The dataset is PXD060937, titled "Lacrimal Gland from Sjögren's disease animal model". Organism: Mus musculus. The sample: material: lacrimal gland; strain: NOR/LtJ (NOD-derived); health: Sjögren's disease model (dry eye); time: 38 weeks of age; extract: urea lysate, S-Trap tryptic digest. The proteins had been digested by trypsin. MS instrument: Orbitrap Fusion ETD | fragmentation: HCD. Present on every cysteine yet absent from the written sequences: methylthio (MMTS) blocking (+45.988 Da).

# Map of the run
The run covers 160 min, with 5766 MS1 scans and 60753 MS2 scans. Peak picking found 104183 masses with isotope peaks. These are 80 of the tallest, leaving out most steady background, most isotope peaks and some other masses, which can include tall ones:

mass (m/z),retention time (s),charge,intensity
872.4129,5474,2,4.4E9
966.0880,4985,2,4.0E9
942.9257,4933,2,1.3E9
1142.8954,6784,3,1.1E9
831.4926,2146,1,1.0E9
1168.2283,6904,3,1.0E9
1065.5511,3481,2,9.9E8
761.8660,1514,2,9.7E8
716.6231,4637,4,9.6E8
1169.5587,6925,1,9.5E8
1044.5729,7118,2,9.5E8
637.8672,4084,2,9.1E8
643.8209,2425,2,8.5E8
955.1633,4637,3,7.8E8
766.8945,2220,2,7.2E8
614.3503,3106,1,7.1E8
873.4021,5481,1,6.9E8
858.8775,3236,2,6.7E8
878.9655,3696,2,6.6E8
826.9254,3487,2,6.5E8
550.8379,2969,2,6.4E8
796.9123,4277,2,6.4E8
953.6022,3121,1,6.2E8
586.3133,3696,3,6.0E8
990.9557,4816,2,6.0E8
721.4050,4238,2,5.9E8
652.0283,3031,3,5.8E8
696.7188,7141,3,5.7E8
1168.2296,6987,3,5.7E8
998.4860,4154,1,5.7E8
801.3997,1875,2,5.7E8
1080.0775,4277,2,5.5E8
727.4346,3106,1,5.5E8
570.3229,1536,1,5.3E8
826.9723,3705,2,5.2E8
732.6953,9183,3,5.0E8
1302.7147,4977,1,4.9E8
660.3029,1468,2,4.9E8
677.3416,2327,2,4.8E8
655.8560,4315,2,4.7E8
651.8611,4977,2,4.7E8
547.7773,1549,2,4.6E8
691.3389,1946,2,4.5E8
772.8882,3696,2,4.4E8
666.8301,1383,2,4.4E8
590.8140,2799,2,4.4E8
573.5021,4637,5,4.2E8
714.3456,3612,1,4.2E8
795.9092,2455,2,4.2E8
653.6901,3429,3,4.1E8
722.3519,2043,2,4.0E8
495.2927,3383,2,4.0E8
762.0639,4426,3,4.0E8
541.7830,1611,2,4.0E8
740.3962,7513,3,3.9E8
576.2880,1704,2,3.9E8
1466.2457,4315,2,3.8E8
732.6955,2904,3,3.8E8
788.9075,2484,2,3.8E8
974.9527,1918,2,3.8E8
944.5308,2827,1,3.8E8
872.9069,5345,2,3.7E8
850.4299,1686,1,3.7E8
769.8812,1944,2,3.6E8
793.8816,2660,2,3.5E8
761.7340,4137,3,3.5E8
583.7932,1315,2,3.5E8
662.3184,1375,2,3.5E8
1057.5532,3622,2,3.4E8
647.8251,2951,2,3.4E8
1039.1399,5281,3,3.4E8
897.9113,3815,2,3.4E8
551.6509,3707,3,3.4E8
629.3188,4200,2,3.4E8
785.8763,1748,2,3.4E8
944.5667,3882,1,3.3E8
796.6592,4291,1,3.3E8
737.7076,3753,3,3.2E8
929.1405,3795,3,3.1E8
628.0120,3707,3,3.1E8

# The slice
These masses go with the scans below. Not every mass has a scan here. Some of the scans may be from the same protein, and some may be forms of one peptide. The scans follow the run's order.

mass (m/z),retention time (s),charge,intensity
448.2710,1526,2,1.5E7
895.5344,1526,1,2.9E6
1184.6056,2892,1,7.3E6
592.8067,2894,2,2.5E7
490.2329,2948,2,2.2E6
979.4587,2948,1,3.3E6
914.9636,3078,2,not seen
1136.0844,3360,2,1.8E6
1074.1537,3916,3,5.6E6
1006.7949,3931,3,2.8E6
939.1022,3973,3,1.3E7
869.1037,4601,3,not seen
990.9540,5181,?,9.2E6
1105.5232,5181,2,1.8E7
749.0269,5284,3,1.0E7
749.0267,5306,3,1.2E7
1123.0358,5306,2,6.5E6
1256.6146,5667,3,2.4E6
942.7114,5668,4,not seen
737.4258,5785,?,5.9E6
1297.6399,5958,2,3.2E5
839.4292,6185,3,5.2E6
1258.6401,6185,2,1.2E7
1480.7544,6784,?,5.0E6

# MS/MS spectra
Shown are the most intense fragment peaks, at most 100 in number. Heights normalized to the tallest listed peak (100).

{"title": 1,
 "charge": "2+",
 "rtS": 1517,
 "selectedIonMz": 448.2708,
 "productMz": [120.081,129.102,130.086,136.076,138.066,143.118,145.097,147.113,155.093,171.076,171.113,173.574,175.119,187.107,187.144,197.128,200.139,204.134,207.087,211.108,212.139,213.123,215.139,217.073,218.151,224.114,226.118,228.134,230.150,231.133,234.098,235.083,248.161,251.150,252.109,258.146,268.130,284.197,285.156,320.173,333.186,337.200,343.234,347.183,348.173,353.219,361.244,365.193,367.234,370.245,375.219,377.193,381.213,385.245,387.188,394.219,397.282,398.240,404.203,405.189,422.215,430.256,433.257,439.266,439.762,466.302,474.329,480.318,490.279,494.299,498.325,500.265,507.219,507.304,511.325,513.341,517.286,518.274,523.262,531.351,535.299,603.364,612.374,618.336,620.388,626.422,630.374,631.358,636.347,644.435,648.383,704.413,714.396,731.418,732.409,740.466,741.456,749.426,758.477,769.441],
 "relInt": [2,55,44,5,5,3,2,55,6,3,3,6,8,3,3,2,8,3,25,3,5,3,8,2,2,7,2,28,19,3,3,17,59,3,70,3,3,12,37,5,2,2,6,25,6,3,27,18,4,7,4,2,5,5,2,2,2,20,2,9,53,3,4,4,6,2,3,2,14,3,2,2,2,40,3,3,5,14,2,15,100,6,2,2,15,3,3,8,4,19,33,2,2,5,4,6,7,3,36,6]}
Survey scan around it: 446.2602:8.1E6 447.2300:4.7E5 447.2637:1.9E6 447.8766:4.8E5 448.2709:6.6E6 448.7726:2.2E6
Fragment assignments: 147.11 -> y1, 248.16 -> y2, 361.24 -> y3, 474.33 -> y4, 531.35 -> y5, 644.44 -> y6, 758.48 -> y7, 252.11 -> b2, 365.19 -> b3, 422.22 -> b4, 535.30 -> b5, 648.38 -> b6, 749.43 -> b7, 375.22 -> b7^2, 129.10 -> y1-H2O, 130.09 -> y1-NH3, 230.15 -> y2-H2O, 231.13 -> y2-NH3, 343.23 -> y3-H2O, 513.34 -> y5-H2O, 626.42 -> y6-H2O, 740.47 -> y7-H2O, 741.46 -> y7-NH3, 234.10 -> b2-H2O, 235.08 -> b2-NH3, 347.18 -> b3-H2O, 404.20 -> b4-H2O, 405.19 -> b4-NH3, 517.29 -> b5-H2O, 518.27 -> b5-NH3, 630.37 -> b6-H2O, 631.36 -> b6-NH3, 731.42 -> b7-H2O, 732.41 -> b7-NH3, 224.11 -> a2, 337.20 -> a3, 394.22 -> a4, 507.30 -> a5, 620.39 -> a6, 439.27 -> precursor-H2O^2, 439.76 -> precursor-NH3^2, 143.12 -> int. LG-CO, 171.11 -> int. LG, 187.14 -> int. LT-CO, 197.13 -> int. LT-H2O, 200.14 -> int. NL-CO, 215.14 -> int. LT, 228.13 -> int. NL, 284.20 -> int. LGI, 285.16 -> int. NLG, 385.25 -> int. GILT, 397.28 -> int. LGIL, 398.24 -> int. NLGI
Shortlist: {"HNLGILTK": "firm"}
Source protein: H-2 class II histocompatibility antigen, A-D alpha chain (H2-Aa, P04228) (or a close relative)

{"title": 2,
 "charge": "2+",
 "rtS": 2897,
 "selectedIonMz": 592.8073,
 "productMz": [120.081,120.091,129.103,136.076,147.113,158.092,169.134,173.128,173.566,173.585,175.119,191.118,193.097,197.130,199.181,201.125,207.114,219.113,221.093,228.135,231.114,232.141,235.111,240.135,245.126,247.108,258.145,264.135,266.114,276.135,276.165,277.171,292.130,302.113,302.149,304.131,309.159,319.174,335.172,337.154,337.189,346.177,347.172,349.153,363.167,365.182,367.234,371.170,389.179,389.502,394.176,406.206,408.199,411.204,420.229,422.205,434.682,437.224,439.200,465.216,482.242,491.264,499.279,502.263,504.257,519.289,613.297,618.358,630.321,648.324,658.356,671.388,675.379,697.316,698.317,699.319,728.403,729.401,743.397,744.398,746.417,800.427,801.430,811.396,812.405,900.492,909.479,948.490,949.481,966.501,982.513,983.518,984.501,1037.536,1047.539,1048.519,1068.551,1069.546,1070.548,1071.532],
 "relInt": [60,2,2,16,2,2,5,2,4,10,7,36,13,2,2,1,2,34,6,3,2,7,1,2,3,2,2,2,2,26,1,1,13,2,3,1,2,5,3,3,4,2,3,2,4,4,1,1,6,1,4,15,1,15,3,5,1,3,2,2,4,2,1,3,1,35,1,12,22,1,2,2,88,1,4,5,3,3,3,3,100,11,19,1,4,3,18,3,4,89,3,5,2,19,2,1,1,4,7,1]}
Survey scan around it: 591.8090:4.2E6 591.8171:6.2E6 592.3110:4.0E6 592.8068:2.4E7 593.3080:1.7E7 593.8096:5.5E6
Fragment assignments: 175.12 -> y1, 319.17 -> y3, 406.21 -> y4, 519.29 -> y5, 618.36 -> y6, 675.38 -> y7, 746.42 -> y8, 909.48 -> y9, 966.50 -> y10, 1037.54 -> y11, 219.11 -> b2, 276.14 -> b3, 439.20 -> b4, 158.09 -> y1-NH3, 245.13 -> y2-NH3, 302.15 -> y3-NH3, 389.18 -> y4-NH3, 502.26 -> y5-NH3, 658.36 -> y7-NH3, 728.40 -> y8-H2O, 948.49 -> y10-H2O, 949.48 -> y10-NH3, 191.12 -> a2, 411.20 -> a4, 173.13 -> int. IS-CO, 193.10 -> int. GY-CO, 201.13 -> int. IS, 221.09 -> int. GY, 228.14 -> int. AGV, 240.14 -> int. ISG-H2O, 258.15 -> int. ISG, 292.13 -> int. AGY, 349.15 -> int. GYAG, 363.17 -> int. AGYA, 120.08 -> imm F, 136.08 -> imm Y
Shortlist: {"FAGYAGVISGSR": "firm"}
Source protein: Secretoglobin family 2B member 24 (Scgb2b24, Q7M747)

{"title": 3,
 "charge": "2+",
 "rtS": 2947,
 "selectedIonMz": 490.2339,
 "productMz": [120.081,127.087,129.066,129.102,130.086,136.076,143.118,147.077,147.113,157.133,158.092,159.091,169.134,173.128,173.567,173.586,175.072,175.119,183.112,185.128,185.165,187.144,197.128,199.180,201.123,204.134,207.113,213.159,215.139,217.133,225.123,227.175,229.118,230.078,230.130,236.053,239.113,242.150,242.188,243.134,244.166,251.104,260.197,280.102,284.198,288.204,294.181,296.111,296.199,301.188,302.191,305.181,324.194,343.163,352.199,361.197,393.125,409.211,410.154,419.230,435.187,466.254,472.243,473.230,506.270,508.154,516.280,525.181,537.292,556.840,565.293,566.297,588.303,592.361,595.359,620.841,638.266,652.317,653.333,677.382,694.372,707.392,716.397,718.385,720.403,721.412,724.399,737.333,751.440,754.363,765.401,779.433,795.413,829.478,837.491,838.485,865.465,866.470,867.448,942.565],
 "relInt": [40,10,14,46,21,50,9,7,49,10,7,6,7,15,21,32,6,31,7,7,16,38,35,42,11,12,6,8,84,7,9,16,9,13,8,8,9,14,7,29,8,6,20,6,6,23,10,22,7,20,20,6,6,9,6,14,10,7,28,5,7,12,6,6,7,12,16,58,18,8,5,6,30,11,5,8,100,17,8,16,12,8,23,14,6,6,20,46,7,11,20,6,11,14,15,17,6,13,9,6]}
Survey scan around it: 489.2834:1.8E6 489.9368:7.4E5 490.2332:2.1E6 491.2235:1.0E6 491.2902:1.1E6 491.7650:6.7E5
Fragment assignments: 147.11 -> y1, 296.11 -> y2, 410.15 -> y3, 525.18 -> y4, 638.27 -> y5, 737.33 -> y6, 243.13 -> b2, 129.10 -> y1-H2O, 130.09 -> y1-NH3, 393.13 -> y3-NH3, 508.15 -> y4-NH3, 225.12 -> b2-H2O, 324.19 -> b3-H2O, 215.14 -> a2, 343.16 -> int. LDN
Shortlist: {"ELVLDNCK": "firm"}
Source protein: Acidic leucine-rich nuclear phosphoprotein 32 family member A (Anp32a, O35381) (or a close relative)
Likely also present: SSIAGLLLKPTNEK [z=3] - 175.07 -> b2, 588.30 -> y5, 716.40 -> y6, 829.48 -> y7, 942.57 -> y8

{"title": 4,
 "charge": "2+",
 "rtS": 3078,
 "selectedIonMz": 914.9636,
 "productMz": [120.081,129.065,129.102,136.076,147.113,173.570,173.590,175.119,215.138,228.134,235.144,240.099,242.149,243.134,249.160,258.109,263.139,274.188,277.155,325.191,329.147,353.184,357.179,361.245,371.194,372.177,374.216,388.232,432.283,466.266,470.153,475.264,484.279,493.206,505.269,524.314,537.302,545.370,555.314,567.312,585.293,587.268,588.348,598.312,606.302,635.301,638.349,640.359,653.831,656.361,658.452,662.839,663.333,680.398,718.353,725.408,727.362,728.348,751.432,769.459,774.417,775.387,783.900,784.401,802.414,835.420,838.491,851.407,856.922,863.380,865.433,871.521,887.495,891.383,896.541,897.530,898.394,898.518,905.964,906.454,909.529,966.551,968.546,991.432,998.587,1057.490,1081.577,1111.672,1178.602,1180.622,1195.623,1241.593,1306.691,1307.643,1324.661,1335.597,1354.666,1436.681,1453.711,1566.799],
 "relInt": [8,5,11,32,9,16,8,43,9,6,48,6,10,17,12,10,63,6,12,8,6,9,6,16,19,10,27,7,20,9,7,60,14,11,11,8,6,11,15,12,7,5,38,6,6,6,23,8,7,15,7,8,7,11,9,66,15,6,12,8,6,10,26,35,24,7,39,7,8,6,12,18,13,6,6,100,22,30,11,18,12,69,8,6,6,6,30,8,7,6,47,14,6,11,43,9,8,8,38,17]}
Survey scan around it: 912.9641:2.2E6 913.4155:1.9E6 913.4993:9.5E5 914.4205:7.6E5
Fragment assignments: 175.12 -> y1, 274.19 -> y2, 388.23 -> y3, 475.26 -> y4, 588.35 -> y5, 725.41 -> y6, 838.49 -> y7, 909.53 -> y8, 966.55 -> y9, 1081.58 -> y10, 1195.62 -> y11, 598.31 -> y11^2, 1324.66 -> y12, 662.84 -> y12^2, 1453.71 -> y13, 727.36 -> y13^2, 1566.80 -> y14, 783.90 -> y14^2, 865.43 -> y15^2, 263.14 -> b2, 505.27 -> b4, 863.38 -> b7, 991.43 -> b9, 1241.59 -> b11, 1354.67 -> b12, 1178.60 -> y11-NH3, 1307.64 -> y12-NH3, 653.83 -> y12-H2O^2, 1436.68 -> y13-NH3, 718.35 -> y13-H2O^2, 775.39 -> y14-NH3^2, 856.92 -> y15-NH3^2, 235.14 -> a2, 905.96 -> precursor-H2O^2, 906.45 -> precursor-NH3^2, 129.07 -> int. GA, 215.14 -> int. LE-CO, 242.15 -> int. GAL, 243.13 -> int. LE, 249.16 -> int. YL-CO, 277.16 -> int. YL, 357.18 -> int. DGAL, 372.18 -> int. LEE, 136.08 -> imm Y, 784.40 -> y14^2 M+1
Shortlist: {"VYLEENDGALHISNVR": "firm"}
Source protein: CD48 antigen (Cd48, Q18PH8)

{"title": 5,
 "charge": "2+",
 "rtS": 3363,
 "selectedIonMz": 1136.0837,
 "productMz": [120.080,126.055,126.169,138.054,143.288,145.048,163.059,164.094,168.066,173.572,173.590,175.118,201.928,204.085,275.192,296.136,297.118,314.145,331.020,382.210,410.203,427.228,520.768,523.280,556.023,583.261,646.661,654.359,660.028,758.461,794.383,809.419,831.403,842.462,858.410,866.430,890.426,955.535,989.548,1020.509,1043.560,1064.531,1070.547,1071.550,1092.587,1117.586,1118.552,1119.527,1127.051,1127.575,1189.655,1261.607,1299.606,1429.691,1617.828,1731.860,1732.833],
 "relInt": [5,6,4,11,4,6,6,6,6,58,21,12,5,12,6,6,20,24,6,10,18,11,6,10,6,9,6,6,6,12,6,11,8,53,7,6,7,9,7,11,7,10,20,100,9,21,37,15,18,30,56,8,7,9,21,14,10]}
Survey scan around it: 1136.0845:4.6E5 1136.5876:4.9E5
Fragment assignments: 842.46 -> y7, 955.54 -> y8, 1092.59 -> y9, 1189.66 -> y10, 1617.83 -> y14, 809.42 -> y14^2, 1731.86 -> y15, 866.43 -> y15^2, 1043.56 -> y18^2, 314.15 -> b3, 427.23 -> b4, 654.36 -> b6, 1429.69 -> b13, 296.14 -> b3-H2O, 297.12 -> b3-NH3, 410.20 -> b4-NH3, 523.28 -> b5-NH3, 1299.61 -> b12-NH3, 1127.58 -> precursor-NH3^2
Shortlist: {"QGQIINPSEDPHLPQEEVLK": "good"}
Source protein: 2-oxoisovalerate dehydrogenase subunit alpha, mitochondrial (Bckdha, P50136)

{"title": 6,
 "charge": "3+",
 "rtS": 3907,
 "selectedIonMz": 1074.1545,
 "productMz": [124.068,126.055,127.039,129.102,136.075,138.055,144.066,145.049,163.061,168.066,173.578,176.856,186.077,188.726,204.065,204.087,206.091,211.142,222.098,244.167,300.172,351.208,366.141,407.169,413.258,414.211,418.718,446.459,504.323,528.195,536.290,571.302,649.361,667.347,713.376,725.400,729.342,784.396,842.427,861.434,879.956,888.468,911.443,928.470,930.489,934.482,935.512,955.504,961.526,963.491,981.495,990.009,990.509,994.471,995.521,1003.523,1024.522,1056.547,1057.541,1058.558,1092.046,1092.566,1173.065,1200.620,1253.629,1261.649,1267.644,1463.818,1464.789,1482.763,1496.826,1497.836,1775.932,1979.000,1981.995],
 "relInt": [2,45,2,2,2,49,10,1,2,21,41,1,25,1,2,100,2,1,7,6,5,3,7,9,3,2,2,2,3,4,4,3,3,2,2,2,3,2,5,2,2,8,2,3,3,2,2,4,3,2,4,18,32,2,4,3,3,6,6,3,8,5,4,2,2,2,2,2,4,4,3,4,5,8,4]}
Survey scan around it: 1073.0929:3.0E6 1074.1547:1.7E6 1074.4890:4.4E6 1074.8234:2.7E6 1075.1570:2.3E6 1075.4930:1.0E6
Fragment assignments: 244.17 -> y2, 934.48 -> y9, 1200.62 -> y11, 300.17 -> b2, 413.26 -> b3, 713.38 -> b5, 842.43 -> b6, 955.50 -> b7, 129.10 -> y1-H2O, 1024.52 -> b8-H2O, 138.06 -> ox HexNAc fragment, 144.07 -> ox HexNAc fragment, 168.07 -> ox HexNAc-2H2O, 186.08 -> ox HexNAc-H2O, 204.09 -> ox HexNAc, 366.14 -> ox HexHexNAc, 528.20 -> ox Hex2HexNAc, 888.47 -> Y0^2, 990.01 -> Y1^2, 1775.93 -> Y0, 1979.00 -> Y1, 136.08 -> imm Y, 990.51 -> Y1^2 M+1
Shortlist: {"LWLYHELSAFNGTPK carrying about 1445 Da of N-glycan of unsettled composition": "good"}
Source protein: Secretoglobin family 2B member 24 (Scgb2b24, Q7M747)

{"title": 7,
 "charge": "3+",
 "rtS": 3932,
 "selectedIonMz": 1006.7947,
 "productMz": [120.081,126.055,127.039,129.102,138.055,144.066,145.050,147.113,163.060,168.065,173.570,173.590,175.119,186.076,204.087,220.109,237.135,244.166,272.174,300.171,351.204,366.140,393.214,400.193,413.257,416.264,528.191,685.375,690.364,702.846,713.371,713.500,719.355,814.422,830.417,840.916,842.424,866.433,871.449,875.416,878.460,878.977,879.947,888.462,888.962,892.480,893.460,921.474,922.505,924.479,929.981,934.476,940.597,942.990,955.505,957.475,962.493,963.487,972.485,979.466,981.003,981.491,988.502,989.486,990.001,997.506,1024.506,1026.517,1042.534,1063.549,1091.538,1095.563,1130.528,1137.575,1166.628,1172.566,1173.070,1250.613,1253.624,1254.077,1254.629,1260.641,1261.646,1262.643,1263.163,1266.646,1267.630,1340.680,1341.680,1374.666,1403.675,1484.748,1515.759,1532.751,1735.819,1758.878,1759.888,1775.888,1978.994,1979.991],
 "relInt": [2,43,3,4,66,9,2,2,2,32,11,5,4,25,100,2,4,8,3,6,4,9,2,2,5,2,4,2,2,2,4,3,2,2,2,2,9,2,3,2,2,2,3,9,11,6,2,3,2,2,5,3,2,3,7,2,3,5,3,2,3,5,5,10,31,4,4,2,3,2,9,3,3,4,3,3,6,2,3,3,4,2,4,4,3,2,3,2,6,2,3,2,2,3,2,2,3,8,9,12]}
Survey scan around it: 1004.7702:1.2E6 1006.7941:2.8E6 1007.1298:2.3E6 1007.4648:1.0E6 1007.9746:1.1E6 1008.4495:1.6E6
Fragment assignments: 147.11 -> y1, 244.17 -> y2, 1063.55 -> y10, 300.17 -> b2, 413.26 -> b3, 713.37 -> b5, 842.42 -> b6, 955.51 -> b7, 1042.53 -> b8, 1260.64 -> b10, 1532.75 -> b13, 129.10 -> y1-H2O, 1095.56 -> b9-H2O, 272.17 -> a2, 814.42 -> a6, 138.06 -> ox HexNAc fragment, 144.07 -> ox HexNAc fragment, 168.07 -> ox HexNAc-2H2O, 186.08 -> ox HexNAc-H2O, 204.09 -> ox HexNAc, 366.14 -> ox HexHexNAc, 528.19 -> ox Hex2HexNAc, 888.46 -> Y0^2, 990.00 -> Y1^2, 1091.54 -> Y2^2, 1172.57 -> Y3^2, 1978.99 -> Y1, 120.08 -> imm F, 888.96 -> Y0^2 M+1, 1173.07 -> Y3^2 M+1, 1979.99 -> Y1 M+1
Shortlist: {"LWLYHELSAFNGTPK carrying about 1241 Da of N-glycan of unsettled composition, taking the precursor as the M+1 isotope peak": "good"}
Source protein: Secretoglobin family 2B member 24 (Scgb2b24, Q7M747)

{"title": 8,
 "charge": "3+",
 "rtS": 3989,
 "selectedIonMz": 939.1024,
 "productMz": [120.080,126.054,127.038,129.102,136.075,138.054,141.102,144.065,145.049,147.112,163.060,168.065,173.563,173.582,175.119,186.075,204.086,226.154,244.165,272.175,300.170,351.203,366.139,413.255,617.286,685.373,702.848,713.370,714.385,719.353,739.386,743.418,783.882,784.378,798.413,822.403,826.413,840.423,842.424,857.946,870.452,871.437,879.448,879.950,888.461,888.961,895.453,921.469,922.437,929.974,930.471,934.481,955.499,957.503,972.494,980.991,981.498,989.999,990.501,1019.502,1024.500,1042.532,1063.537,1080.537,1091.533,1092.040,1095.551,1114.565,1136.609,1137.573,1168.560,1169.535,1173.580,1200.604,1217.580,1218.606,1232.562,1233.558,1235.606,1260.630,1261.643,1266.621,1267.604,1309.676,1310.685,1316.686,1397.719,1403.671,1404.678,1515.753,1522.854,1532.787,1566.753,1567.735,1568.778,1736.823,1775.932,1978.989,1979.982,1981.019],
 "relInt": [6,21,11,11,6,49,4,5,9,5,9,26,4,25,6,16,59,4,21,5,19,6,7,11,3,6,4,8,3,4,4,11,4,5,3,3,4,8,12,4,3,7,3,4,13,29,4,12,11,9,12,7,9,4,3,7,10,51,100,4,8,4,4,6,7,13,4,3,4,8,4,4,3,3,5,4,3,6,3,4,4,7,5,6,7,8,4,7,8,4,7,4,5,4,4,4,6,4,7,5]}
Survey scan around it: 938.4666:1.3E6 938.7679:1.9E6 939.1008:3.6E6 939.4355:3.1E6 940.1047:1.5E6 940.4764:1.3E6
Fragment assignments: 147.11 -> y1, 244.17 -> y2, 1063.54 -> y10, 1200.60 -> y11, 300.17 -> b2, 413.26 -> b3, 713.37 -> b5, 842.42 -> b6, 955.50 -> b7, 1042.53 -> b8, 1260.63 -> b10, 129.10 -> y1-H2O, 226.15 -> y2-H2O, 1095.55 -> b9-H2O, 272.18 -> a2, 138.05 -> ox HexNAc fragment, 144.07 -> ox HexNAc fragment, 168.07 -> ox HexNAc-2H2O, 186.08 -> ox HexNAc-H2O, 204.09 -> ox HexNAc, 366.14 -> ox HexHexNAc, 888.46 -> Y0^2, 990.00 -> Y1^2, 1091.53 -> Y2^2, 1978.99 -> Y1, 120.08 -> imm F, 136.08 -> imm Y, 990.50 -> Y1^2 M+1, 1092.04 -> Y2^2 M+1, 1261.64 -> b10 M+1, 1979.98 -> Y1 M+1
Shortlist: {"LWLYHELSAFNGTPK with an N-glycan of about 1038 Da, composition not settled, taking the precursor as the M+1 isotope peak": "good"}
Source protein: Secretoglobin family 2B member 24 (Scgb2b24, Q7M747)

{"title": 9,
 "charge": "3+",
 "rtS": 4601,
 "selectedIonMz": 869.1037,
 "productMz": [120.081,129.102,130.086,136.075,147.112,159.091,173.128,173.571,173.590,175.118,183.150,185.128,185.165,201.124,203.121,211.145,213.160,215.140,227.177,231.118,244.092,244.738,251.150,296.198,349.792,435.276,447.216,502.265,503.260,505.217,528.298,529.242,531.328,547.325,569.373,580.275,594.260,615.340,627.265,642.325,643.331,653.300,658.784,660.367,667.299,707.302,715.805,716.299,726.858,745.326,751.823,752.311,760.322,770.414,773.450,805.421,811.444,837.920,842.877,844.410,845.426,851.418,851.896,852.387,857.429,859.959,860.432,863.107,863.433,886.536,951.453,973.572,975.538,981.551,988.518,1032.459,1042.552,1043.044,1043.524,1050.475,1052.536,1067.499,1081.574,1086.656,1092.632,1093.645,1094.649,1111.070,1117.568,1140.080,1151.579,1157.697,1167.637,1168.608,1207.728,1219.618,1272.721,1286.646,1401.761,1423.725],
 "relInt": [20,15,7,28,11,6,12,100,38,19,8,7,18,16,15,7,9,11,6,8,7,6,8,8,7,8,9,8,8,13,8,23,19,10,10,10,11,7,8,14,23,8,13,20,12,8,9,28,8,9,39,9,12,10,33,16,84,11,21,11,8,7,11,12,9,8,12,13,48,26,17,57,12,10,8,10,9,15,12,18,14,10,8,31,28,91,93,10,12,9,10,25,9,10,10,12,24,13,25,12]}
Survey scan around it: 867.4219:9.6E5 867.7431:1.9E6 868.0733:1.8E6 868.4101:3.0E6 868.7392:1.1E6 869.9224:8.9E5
Fragment assignments: 175.12 -> y1, 531.33 -> y5, 660.37 -> y6, 773.45 -> y7, 886.54 -> y8, 973.57 -> y9, 1086.66 -> y10, 1157.70 -> y11, 1272.72 -> y12, 1401.76 -> y13, 1042.55 -> y21^2, 1111.07 -> y22^2, 1067.50 -> b13, 667.30 -> b15^2, 760.32 -> b17^2, 643.33 -> y6-NH3, 505.22 -> b6-NH3, 1050.48 -> b13-NH3, 594.26 -> b14-NH3^2, 658.78 -> b15-NH3^2, 715.81 -> b16-H2O^2, 716.30 -> b16-NH3^2, 751.82 -> b17-NH3^2, 863.11 -> precursor-H2O^3, 863.43 -> precursor-NH3^3, 1043.04 -> y21^2 M+1
Shortlist: {"QGAAGHGGGSSLSHEDALSLLEGLVSR": "firm"}
Source protein: SUN domain-containing protein 2 (Sun2, Q8BJS4)

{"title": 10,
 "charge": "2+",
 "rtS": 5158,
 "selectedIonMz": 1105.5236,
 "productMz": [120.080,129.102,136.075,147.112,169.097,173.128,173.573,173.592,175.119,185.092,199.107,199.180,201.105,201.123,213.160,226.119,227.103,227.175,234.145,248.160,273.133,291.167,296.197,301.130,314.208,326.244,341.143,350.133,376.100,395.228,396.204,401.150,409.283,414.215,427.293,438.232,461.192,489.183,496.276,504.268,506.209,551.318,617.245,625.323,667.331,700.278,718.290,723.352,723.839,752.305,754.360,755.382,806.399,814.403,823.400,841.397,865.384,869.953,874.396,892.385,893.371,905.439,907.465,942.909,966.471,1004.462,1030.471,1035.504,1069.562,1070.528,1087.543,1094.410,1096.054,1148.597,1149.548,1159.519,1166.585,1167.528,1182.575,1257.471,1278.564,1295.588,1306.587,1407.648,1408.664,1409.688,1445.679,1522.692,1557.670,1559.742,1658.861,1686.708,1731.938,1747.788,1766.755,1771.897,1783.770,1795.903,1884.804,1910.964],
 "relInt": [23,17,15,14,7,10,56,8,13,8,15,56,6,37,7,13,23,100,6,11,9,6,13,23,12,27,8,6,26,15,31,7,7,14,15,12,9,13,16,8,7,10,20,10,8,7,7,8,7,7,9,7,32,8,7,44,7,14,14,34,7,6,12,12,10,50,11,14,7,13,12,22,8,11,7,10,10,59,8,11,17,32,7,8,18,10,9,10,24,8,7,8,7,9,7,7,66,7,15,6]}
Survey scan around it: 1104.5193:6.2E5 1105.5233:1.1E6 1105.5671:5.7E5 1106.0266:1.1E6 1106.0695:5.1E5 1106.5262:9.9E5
Fragment assignments: 147.11 -> y1, 248.16 -> y2, 395.23 -> y3, 496.28 -> y4, 625.32 -> y5, 754.36 -> y6, 841.40 -> y7, 1004.46 -> y8, 1167.53 -> y9, 1295.59 -> y10, 1408.66 -> y11, 1557.67 -> y12, 1686.71 -> y13, 1783.77 -> y14, 892.39 -> y14^2, 1884.80 -> y15, 942.91 -> y15^2, 227.18 -> b2, 326.24 -> b3, 427.29 -> b4, 129.10 -> y1-H2O, 1278.56 -> y10-NH3, 1766.76 -> y14-NH3, 409.28 -> b4-H2O, 199.18 -> a2, 173.13 -> int. VT-CO, 199.11 -> int. TP, 201.12 -> int. VT, 213.16 -> int. LV, 227.10 -> int. PE, 296.20 -> int. LVT-H2O, 314.21 -> int. LVT, 376.10 -> int. PEC, 489.18 -> int. PECL, 617.25 -> int. PECLQ, 120.08 -> imm F, 136.08 -> imm Y
Shortlist: {"ILVTPECLQYYSEETFTK": "firm"}
Source protein: Secretoglobin family 2B member 24 (Scgb2b24, Q7M747)

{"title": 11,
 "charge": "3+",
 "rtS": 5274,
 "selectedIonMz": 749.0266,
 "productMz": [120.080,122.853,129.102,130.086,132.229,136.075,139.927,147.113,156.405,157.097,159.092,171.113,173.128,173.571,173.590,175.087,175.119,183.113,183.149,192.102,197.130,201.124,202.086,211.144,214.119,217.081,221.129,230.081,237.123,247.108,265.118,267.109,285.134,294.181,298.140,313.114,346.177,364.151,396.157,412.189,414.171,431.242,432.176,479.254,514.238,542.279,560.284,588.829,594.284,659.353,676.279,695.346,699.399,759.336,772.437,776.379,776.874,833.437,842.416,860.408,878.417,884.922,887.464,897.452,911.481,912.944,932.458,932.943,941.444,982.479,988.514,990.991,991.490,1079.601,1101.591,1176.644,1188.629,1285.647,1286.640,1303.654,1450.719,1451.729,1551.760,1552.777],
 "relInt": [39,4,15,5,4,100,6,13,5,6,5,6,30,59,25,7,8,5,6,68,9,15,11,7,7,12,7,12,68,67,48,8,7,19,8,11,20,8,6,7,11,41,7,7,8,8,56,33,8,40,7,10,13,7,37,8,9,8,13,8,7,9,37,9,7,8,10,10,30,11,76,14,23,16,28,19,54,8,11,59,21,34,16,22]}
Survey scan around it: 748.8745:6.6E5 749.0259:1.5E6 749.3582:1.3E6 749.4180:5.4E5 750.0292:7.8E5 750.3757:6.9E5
Fragment assignments: 147.11 -> y1, 294.18 -> y2, 431.24 -> y3, 560.28 -> y4, 659.35 -> y5, 772.44 -> y6, 887.46 -> y7, 988.51 -> y8, 1101.59 -> y9, 1188.63 -> y10, 1303.65 -> y11, 1450.72 -> y12, 1551.76 -> y13, 776.38 -> y13^2, 912.94 -> y16^2, 941.44 -> y17^2, 990.99 -> y18^2, 265.12 -> b2, 129.10 -> y1-H2O, 130.09 -> y1-NH3, 542.28 -> y4-H2O, 1285.65 -> y11-H2O, 1286.64 -> y11-NH3, 932.46 -> y17-H2O^2, 932.94 -> y17-NH3^2, 982.48 -> y18-NH3^2, 247.11 -> b2-H2O, 346.18 -> b3-H2O, 237.12 -> a2, 157.10 -> int. VG, 173.13 -> int. TV-CO, 183.11 -> int. TV-H2O, 201.12 -> int. TV, 214.12 -> int. VGG, 217.08 -> int. SE, 267.11 -> int. EH, 285.13 -> int. HF, 364.15 -> int. TFD, 120.08 -> imm F, 136.08 -> imm Y, 991.49 -> y18^2 M+1, 1451.73 -> y12 M+1
Shortlist: {"YTVGGSETFDSLTDLVEHFK": "firm"}
Source protein: Tyrosine-protein phosphatase non-receptor type 6 (Ptpn6, P29351)

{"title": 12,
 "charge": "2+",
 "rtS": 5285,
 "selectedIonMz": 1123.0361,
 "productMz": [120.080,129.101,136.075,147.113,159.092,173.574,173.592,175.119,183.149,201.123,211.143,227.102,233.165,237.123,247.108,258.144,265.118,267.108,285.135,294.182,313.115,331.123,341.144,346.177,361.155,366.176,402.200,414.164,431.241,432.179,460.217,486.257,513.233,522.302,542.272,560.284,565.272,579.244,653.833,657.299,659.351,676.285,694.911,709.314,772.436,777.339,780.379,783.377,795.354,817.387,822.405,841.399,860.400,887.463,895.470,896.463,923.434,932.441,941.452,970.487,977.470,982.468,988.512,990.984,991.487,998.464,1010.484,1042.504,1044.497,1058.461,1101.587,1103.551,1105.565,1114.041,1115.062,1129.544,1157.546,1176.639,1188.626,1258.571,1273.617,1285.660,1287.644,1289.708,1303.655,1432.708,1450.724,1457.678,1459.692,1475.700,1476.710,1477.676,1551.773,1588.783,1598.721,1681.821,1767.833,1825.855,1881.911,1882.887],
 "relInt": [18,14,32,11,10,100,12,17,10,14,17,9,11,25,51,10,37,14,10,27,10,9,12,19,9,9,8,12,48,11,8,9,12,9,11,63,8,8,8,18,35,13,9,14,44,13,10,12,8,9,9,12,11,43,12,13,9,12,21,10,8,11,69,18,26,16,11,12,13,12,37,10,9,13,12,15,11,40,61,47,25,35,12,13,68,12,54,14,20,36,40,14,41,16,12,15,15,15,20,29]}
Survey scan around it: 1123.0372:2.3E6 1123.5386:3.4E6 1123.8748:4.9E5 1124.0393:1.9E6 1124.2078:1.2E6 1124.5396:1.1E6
The same neutral mass as scan 11, in a different charge state and at about the same time. The peaks in common include that scan's y8, y9, y10, y11, y12, y13, y17^2 and y18^2.
Fragment assignments: 147.11 -> y1, 294.18 -> y2, 431.24 -> y3, 560.28 -> y4, 659.35 -> y5, 772.44 -> y6, 887.46 -> y7, 988.51 -> y8, 1101.59 -> y9, 1188.63 -> y10, 1303.66 -> y11, 1450.72 -> y12, 1551.77 -> y13, 1767.83 -> y15, 941.45 -> y17^2, 990.98 -> y18^2, 265.12 -> b2, 795.35 -> b8, 129.10 -> y1-H2O, 542.27 -> y4-H2O, 1432.71 -> y12-H2O, 932.44 -> y17-H2O^2, 982.47 -> y18-NH3^2, 247.11 -> b2-H2O, 346.18 -> b3-H2O, 460.22 -> b5-H2O, 777.34 -> b8-H2O, 237.12 -> a2, 1114.04 -> precursor-H2O^2, 201.12 -> int. TV, 258.14 -> int. TVG, 267.11 -> int. EH, 285.14 -> int. HF, 331.12 -> int. GGSE, 366.18 -> int. VEH, 120.08 -> imm F, 136.08 -> imm Y, 991.49 -> y18^2 M+1
Shortlist: {"YTVGGSETFDSLTDLVEHFK": "firm"}
Source protein: Tyrosine-protein phosphatase non-receptor type 6 (Ptpn6, P29351)

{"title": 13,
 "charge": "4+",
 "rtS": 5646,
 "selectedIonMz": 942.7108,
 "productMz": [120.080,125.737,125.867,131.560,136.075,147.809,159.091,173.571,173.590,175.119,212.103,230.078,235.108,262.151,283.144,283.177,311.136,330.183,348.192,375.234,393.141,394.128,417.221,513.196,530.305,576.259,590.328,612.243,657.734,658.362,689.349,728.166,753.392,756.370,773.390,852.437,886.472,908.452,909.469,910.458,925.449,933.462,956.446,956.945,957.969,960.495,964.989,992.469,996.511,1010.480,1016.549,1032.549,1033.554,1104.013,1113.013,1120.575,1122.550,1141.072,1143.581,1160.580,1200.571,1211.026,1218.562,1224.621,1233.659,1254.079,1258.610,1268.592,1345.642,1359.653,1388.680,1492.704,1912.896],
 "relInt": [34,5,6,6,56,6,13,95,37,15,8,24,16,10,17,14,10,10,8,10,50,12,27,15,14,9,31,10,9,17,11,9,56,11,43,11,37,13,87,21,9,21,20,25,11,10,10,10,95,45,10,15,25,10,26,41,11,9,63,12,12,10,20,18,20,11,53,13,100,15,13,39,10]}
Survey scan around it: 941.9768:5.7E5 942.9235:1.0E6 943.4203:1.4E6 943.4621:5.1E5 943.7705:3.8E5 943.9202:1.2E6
Fragment assignments: 175.12 -> y1, 417.22 -> y3, 530.31 -> y4, 658.36 -> y5, 773.39 -> y6, 886.47 -> y7, 1033.55 -> y8, 1120.58 -> y9, 1233.66 -> y10, 910.46 -> y31^4, 956.45 -> b15^2, 1113.01 -> b18^2, 1218.56 -> b21^2, 756.37 -> y6-NH3, 1104.01 -> b18-H2O^2, 212.10 -> int. PGG, 330.18 -> int. LSF-H2O, 348.19 -> int. LSF, 120.08 -> imm F, 136.08 -> imm Y, 159.09 -> imm W, 956.95 -> b15^2 M+1
Shortlist: {"EIWHYQYLSWPDHGVPSEPGGVLSFLDQINQR": "good"}
Source protein: Tyrosine-protein phosphatase non-receptor type 6 (Ptpn6, P29351)

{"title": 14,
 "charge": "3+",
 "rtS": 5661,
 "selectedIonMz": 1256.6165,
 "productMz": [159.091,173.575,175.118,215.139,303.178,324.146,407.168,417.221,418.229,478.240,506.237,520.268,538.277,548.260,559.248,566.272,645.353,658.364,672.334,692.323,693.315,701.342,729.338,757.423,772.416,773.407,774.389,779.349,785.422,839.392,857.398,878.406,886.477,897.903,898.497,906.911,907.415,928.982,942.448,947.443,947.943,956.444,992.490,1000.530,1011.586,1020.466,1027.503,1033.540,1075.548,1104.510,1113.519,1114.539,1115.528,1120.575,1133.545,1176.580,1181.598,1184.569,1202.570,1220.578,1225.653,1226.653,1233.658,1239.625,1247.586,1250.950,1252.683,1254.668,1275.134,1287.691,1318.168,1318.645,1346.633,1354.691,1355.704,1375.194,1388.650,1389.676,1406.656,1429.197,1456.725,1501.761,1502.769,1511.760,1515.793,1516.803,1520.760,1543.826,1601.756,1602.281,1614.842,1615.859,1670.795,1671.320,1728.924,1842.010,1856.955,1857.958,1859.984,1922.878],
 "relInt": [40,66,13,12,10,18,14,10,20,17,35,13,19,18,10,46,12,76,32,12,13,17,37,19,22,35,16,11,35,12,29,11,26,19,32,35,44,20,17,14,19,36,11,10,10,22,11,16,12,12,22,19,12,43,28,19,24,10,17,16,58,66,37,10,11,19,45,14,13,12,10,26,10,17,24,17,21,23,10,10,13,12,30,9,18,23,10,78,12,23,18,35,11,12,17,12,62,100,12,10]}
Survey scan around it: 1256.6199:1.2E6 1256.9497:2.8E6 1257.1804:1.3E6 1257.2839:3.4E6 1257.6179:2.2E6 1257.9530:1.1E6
Same neutral mass as scan 13, at another charge and at about the same time. The peaks in common include scan 13's b15^2, y1, y3, y5, y7, y8, y9 and y10.
Fragment assignments: 175.12 -> y1, 303.18 -> y2, 417.22 -> y3, 658.36 -> y5, 886.48 -> y7, 1033.54 -> y8, 1120.58 -> y9, 1233.66 -> y10, 1543.83 -> y14, 772.42 -> y14^2, 1856.96 -> y17, 928.98 -> y17^2, 1075.55 -> y20^2, 1181.60 -> y22^2, 566.27 -> b4, 729.34 -> b5, 857.40 -> b6, 1020.47 -> b7, 1133.55 -> b8, 1220.58 -> b9, 1406.66 -> b10, 878.41 -> b13^2, 906.91 -> b14^2, 956.44 -> b15^2, 548.26 -> b4-H2O, 839.39 -> b6-H2O, 1115.53 -> b8-H2O, 1202.57 -> b9-H2O, 1388.65 -> b10-H2O, 897.90 -> b14-H2O^2, 947.44 -> b15-H2O^2, 947.94 -> b15-NH3^2, 215.14 -> a2, 538.28 -> a4, 701.34 -> a5, 1250.95 -> precursor-NH3^3, 324.15 -> int. WH, 407.17 -> int. PDHG, 506.24 -> int. PDHGV, 159.09 -> imm W, 907.42 -> b14^2 M+1, 1857.96 -> y17 M+1
Shortlist: {"EIWHYQYLSWPDHGVPSEPGGVLSFLDQINQR": "firm"}
Source protein: Tyrosine-protein phosphatase non-receptor type 6 (Ptpn6, P29351)

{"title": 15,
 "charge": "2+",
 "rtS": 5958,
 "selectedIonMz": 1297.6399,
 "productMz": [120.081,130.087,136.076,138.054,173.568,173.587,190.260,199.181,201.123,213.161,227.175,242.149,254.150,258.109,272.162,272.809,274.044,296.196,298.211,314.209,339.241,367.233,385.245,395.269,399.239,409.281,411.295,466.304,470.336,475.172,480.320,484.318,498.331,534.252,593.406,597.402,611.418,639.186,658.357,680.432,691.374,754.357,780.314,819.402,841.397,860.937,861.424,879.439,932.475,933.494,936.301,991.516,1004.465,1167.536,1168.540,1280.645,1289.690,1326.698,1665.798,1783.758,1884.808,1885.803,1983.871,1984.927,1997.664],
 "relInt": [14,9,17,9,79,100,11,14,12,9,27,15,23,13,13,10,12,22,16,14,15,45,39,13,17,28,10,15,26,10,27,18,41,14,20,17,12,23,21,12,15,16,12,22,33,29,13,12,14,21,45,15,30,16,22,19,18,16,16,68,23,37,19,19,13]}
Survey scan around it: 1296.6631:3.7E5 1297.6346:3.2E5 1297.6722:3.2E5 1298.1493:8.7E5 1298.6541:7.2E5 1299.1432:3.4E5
Relative to scan 10, the neutral mass is about 384.23 Da heavier. Shared peaks include scan 10's b2, y6, y7, y8, y9, y14 and y15.
Fragment assignments: 754.36 -> y6, 841.40 -> y7, 1004.47 -> y8, 1167.54 -> y9, 1783.76 -> y14, 1884.81 -> y15, 1983.87 -> y16, 227.18 -> b2, 298.21 -> b3, 385.25 -> b4, 498.33 -> b5, 611.42 -> b6, 130.09 -> y1-NH3, 367.23 -> b4-H2O, 480.32 -> b5-H2O, 593.41 -> b6-H2O, 199.18 -> a2, 470.34 -> a5, 254.15 -> int. LAS-H2O, 272.16 -> int. LAS, 296.20 -> int. SIL-H2O, 314.21 -> int. SIL, 120.08 -> imm F, 136.08 -> imm Y, 1168.54 -> y9 M+1, 1885.80 -> y15 M+1
Shortlist: {"ILASILVTPECLQYYSEETFTK": "firm"}
Source protein: Secretoglobin family 2B member 24 (Scgb2b24, Q7M747)

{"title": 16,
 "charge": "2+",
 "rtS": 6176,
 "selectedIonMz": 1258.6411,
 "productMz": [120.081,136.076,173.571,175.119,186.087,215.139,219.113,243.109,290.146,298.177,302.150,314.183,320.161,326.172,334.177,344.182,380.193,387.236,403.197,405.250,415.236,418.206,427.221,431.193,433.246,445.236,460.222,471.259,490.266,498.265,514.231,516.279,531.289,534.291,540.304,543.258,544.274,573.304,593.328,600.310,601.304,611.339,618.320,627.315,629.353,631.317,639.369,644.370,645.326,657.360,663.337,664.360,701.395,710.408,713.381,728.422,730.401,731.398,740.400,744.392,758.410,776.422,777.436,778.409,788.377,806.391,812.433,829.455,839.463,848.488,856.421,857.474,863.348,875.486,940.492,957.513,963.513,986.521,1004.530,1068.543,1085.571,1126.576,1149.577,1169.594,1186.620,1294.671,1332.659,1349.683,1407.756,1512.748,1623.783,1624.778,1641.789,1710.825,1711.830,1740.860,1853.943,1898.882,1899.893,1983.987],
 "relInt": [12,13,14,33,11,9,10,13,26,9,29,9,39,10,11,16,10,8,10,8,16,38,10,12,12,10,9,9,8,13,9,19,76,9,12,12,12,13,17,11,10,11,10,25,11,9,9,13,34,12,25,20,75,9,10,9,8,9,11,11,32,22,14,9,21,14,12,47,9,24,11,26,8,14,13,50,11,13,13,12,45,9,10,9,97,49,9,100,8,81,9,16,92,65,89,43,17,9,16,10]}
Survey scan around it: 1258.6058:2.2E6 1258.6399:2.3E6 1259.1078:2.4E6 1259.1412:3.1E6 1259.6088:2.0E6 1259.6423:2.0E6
Fragment assignments: 175.12 -> y1, 290.15 -> y2, 418.21 -> y3, 531.29 -> y4, 644.37 -> y5, 701.40 -> y6, 829.46 -> y7, 957.51 -> y8, 1085.57 -> y9, 1186.62 -> y10, 1349.68 -> y11, 1512.75 -> y12, 1641.79 -> y13, 1740.86 -> y14, 1853.94 -> y15, 1149.58 -> y19^2, 219.11 -> b2, 320.16 -> b3, 433.25 -> b4, 534.29 -> b5, 663.34 -> b6, 776.42 -> b7, 875.49 -> b8, 1004.53 -> b9, 812.43 -> y7-NH3, 940.49 -> y8-NH3, 1068.54 -> y9-NH3, 1169.59 -> y10-NH3, 1332.66 -> y11-NH3, 1623.78 -> y13-H2O, 302.15 -> b3-H2O, 415.24 -> b4-H2O, 516.28 -> b5-H2O, 645.33 -> b6-H2O, 758.41 -> b7-H2O, 857.47 -> b8-H2O, 986.52 -> b9-H2O, 405.25 -> a4, 186.09 -> int. QG, 215.14 -> int. TL, 326.17 -> int. LTE-H2O, 344.18 -> int. LTE, 120.08 -> imm F, 136.08 -> imm Y, 1624.78 -> y13-H2O M+1
Shortlist: {"FATLTELVEYYTQQQGILQDR": "firm"}
Source protein: Tyrosine-protein phosphatase non-receptor type 6 (Ptpn6, P29351)

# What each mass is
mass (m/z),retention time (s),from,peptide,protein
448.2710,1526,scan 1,HNLGILTK,H2-Aa (or a close relative)
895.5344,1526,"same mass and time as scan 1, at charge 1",HNLGILTK,H2-Aa (or a close relative)
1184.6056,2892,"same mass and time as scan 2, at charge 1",FAGYAGVISGSR,Scgb2b24
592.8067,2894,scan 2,FAGYAGVISGSR,Scgb2b24
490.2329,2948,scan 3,ELVLDNCK,Anp32a (or a close relative)
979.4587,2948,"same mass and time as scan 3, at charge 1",ELVLDNCK,Anp32a (or a close relative)
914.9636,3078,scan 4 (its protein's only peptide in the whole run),VYLEENDGALHISNVR,Cd48 (rests on one peptide)
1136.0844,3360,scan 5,QGQIINPSEDPHLPQEEVLK,Bckdha
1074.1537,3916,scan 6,"LWLYHELSAFNGTPK, glycosylated (about 1445 Da of glycan, composition uncertain)",Scgb2b24
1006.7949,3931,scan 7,"LWLYHELSAFNGTPK carrying about 1241 Da of N-glycan of unsettled composition, taking the precursor as the M+1 isotope peak",Scgb2b24
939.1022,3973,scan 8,"LWLYHELSAFNGTPK plus an N-glycan near 1038 Da; its composition is open, taking the precursor as the M+1 isotope peak",Scgb2b24
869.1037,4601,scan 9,QGAAGHGGGSSLSHEDALSLLEGLVSR,Sun2
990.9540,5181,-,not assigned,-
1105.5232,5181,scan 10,ILVTPECLQYYSEETFTK,Scgb2b24
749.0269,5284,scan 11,YTVGGSETFDSLTDLVEHFK,Ptpn6
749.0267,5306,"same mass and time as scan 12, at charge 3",YTVGGSETFDSLTDLVEHFK,Ptpn6
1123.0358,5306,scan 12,YTVGGSETFDSLTDLVEHFK,Ptpn6
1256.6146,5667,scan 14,EIWHYQYLSWPDHGVPSEPGGVLSFLDQINQR,Ptpn6
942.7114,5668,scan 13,EIWHYQYLSWPDHGVPSEPGGVLSFLDQINQR,Ptpn6
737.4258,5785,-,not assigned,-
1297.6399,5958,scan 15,ILASILVTPECLQYYSEETFTK,Scgb2b24
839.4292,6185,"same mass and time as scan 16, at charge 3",FATLTELVEYYTQQQGILQDR,Ptpn6
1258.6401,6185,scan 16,FATLTELVEYYTQQQGILQDR,Ptpn6
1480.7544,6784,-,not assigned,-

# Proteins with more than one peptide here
- Scans 2, 6, 7, 8, 10 and 15: 4 peptides of Secretoglobin family 2B member 24 (Scgb2b24, Q7M747). These scans cover residues 28-54 and 80-101 of its 112 residues.
- Scans 11, 12, 13, 14 and 16: 3 peptides of Tyrosine-protein phosphatase non-receptor type 6 (Ptpn6, P29351). These scans cover residues 69-89, 176-195 and 408-439 of its 595 residues.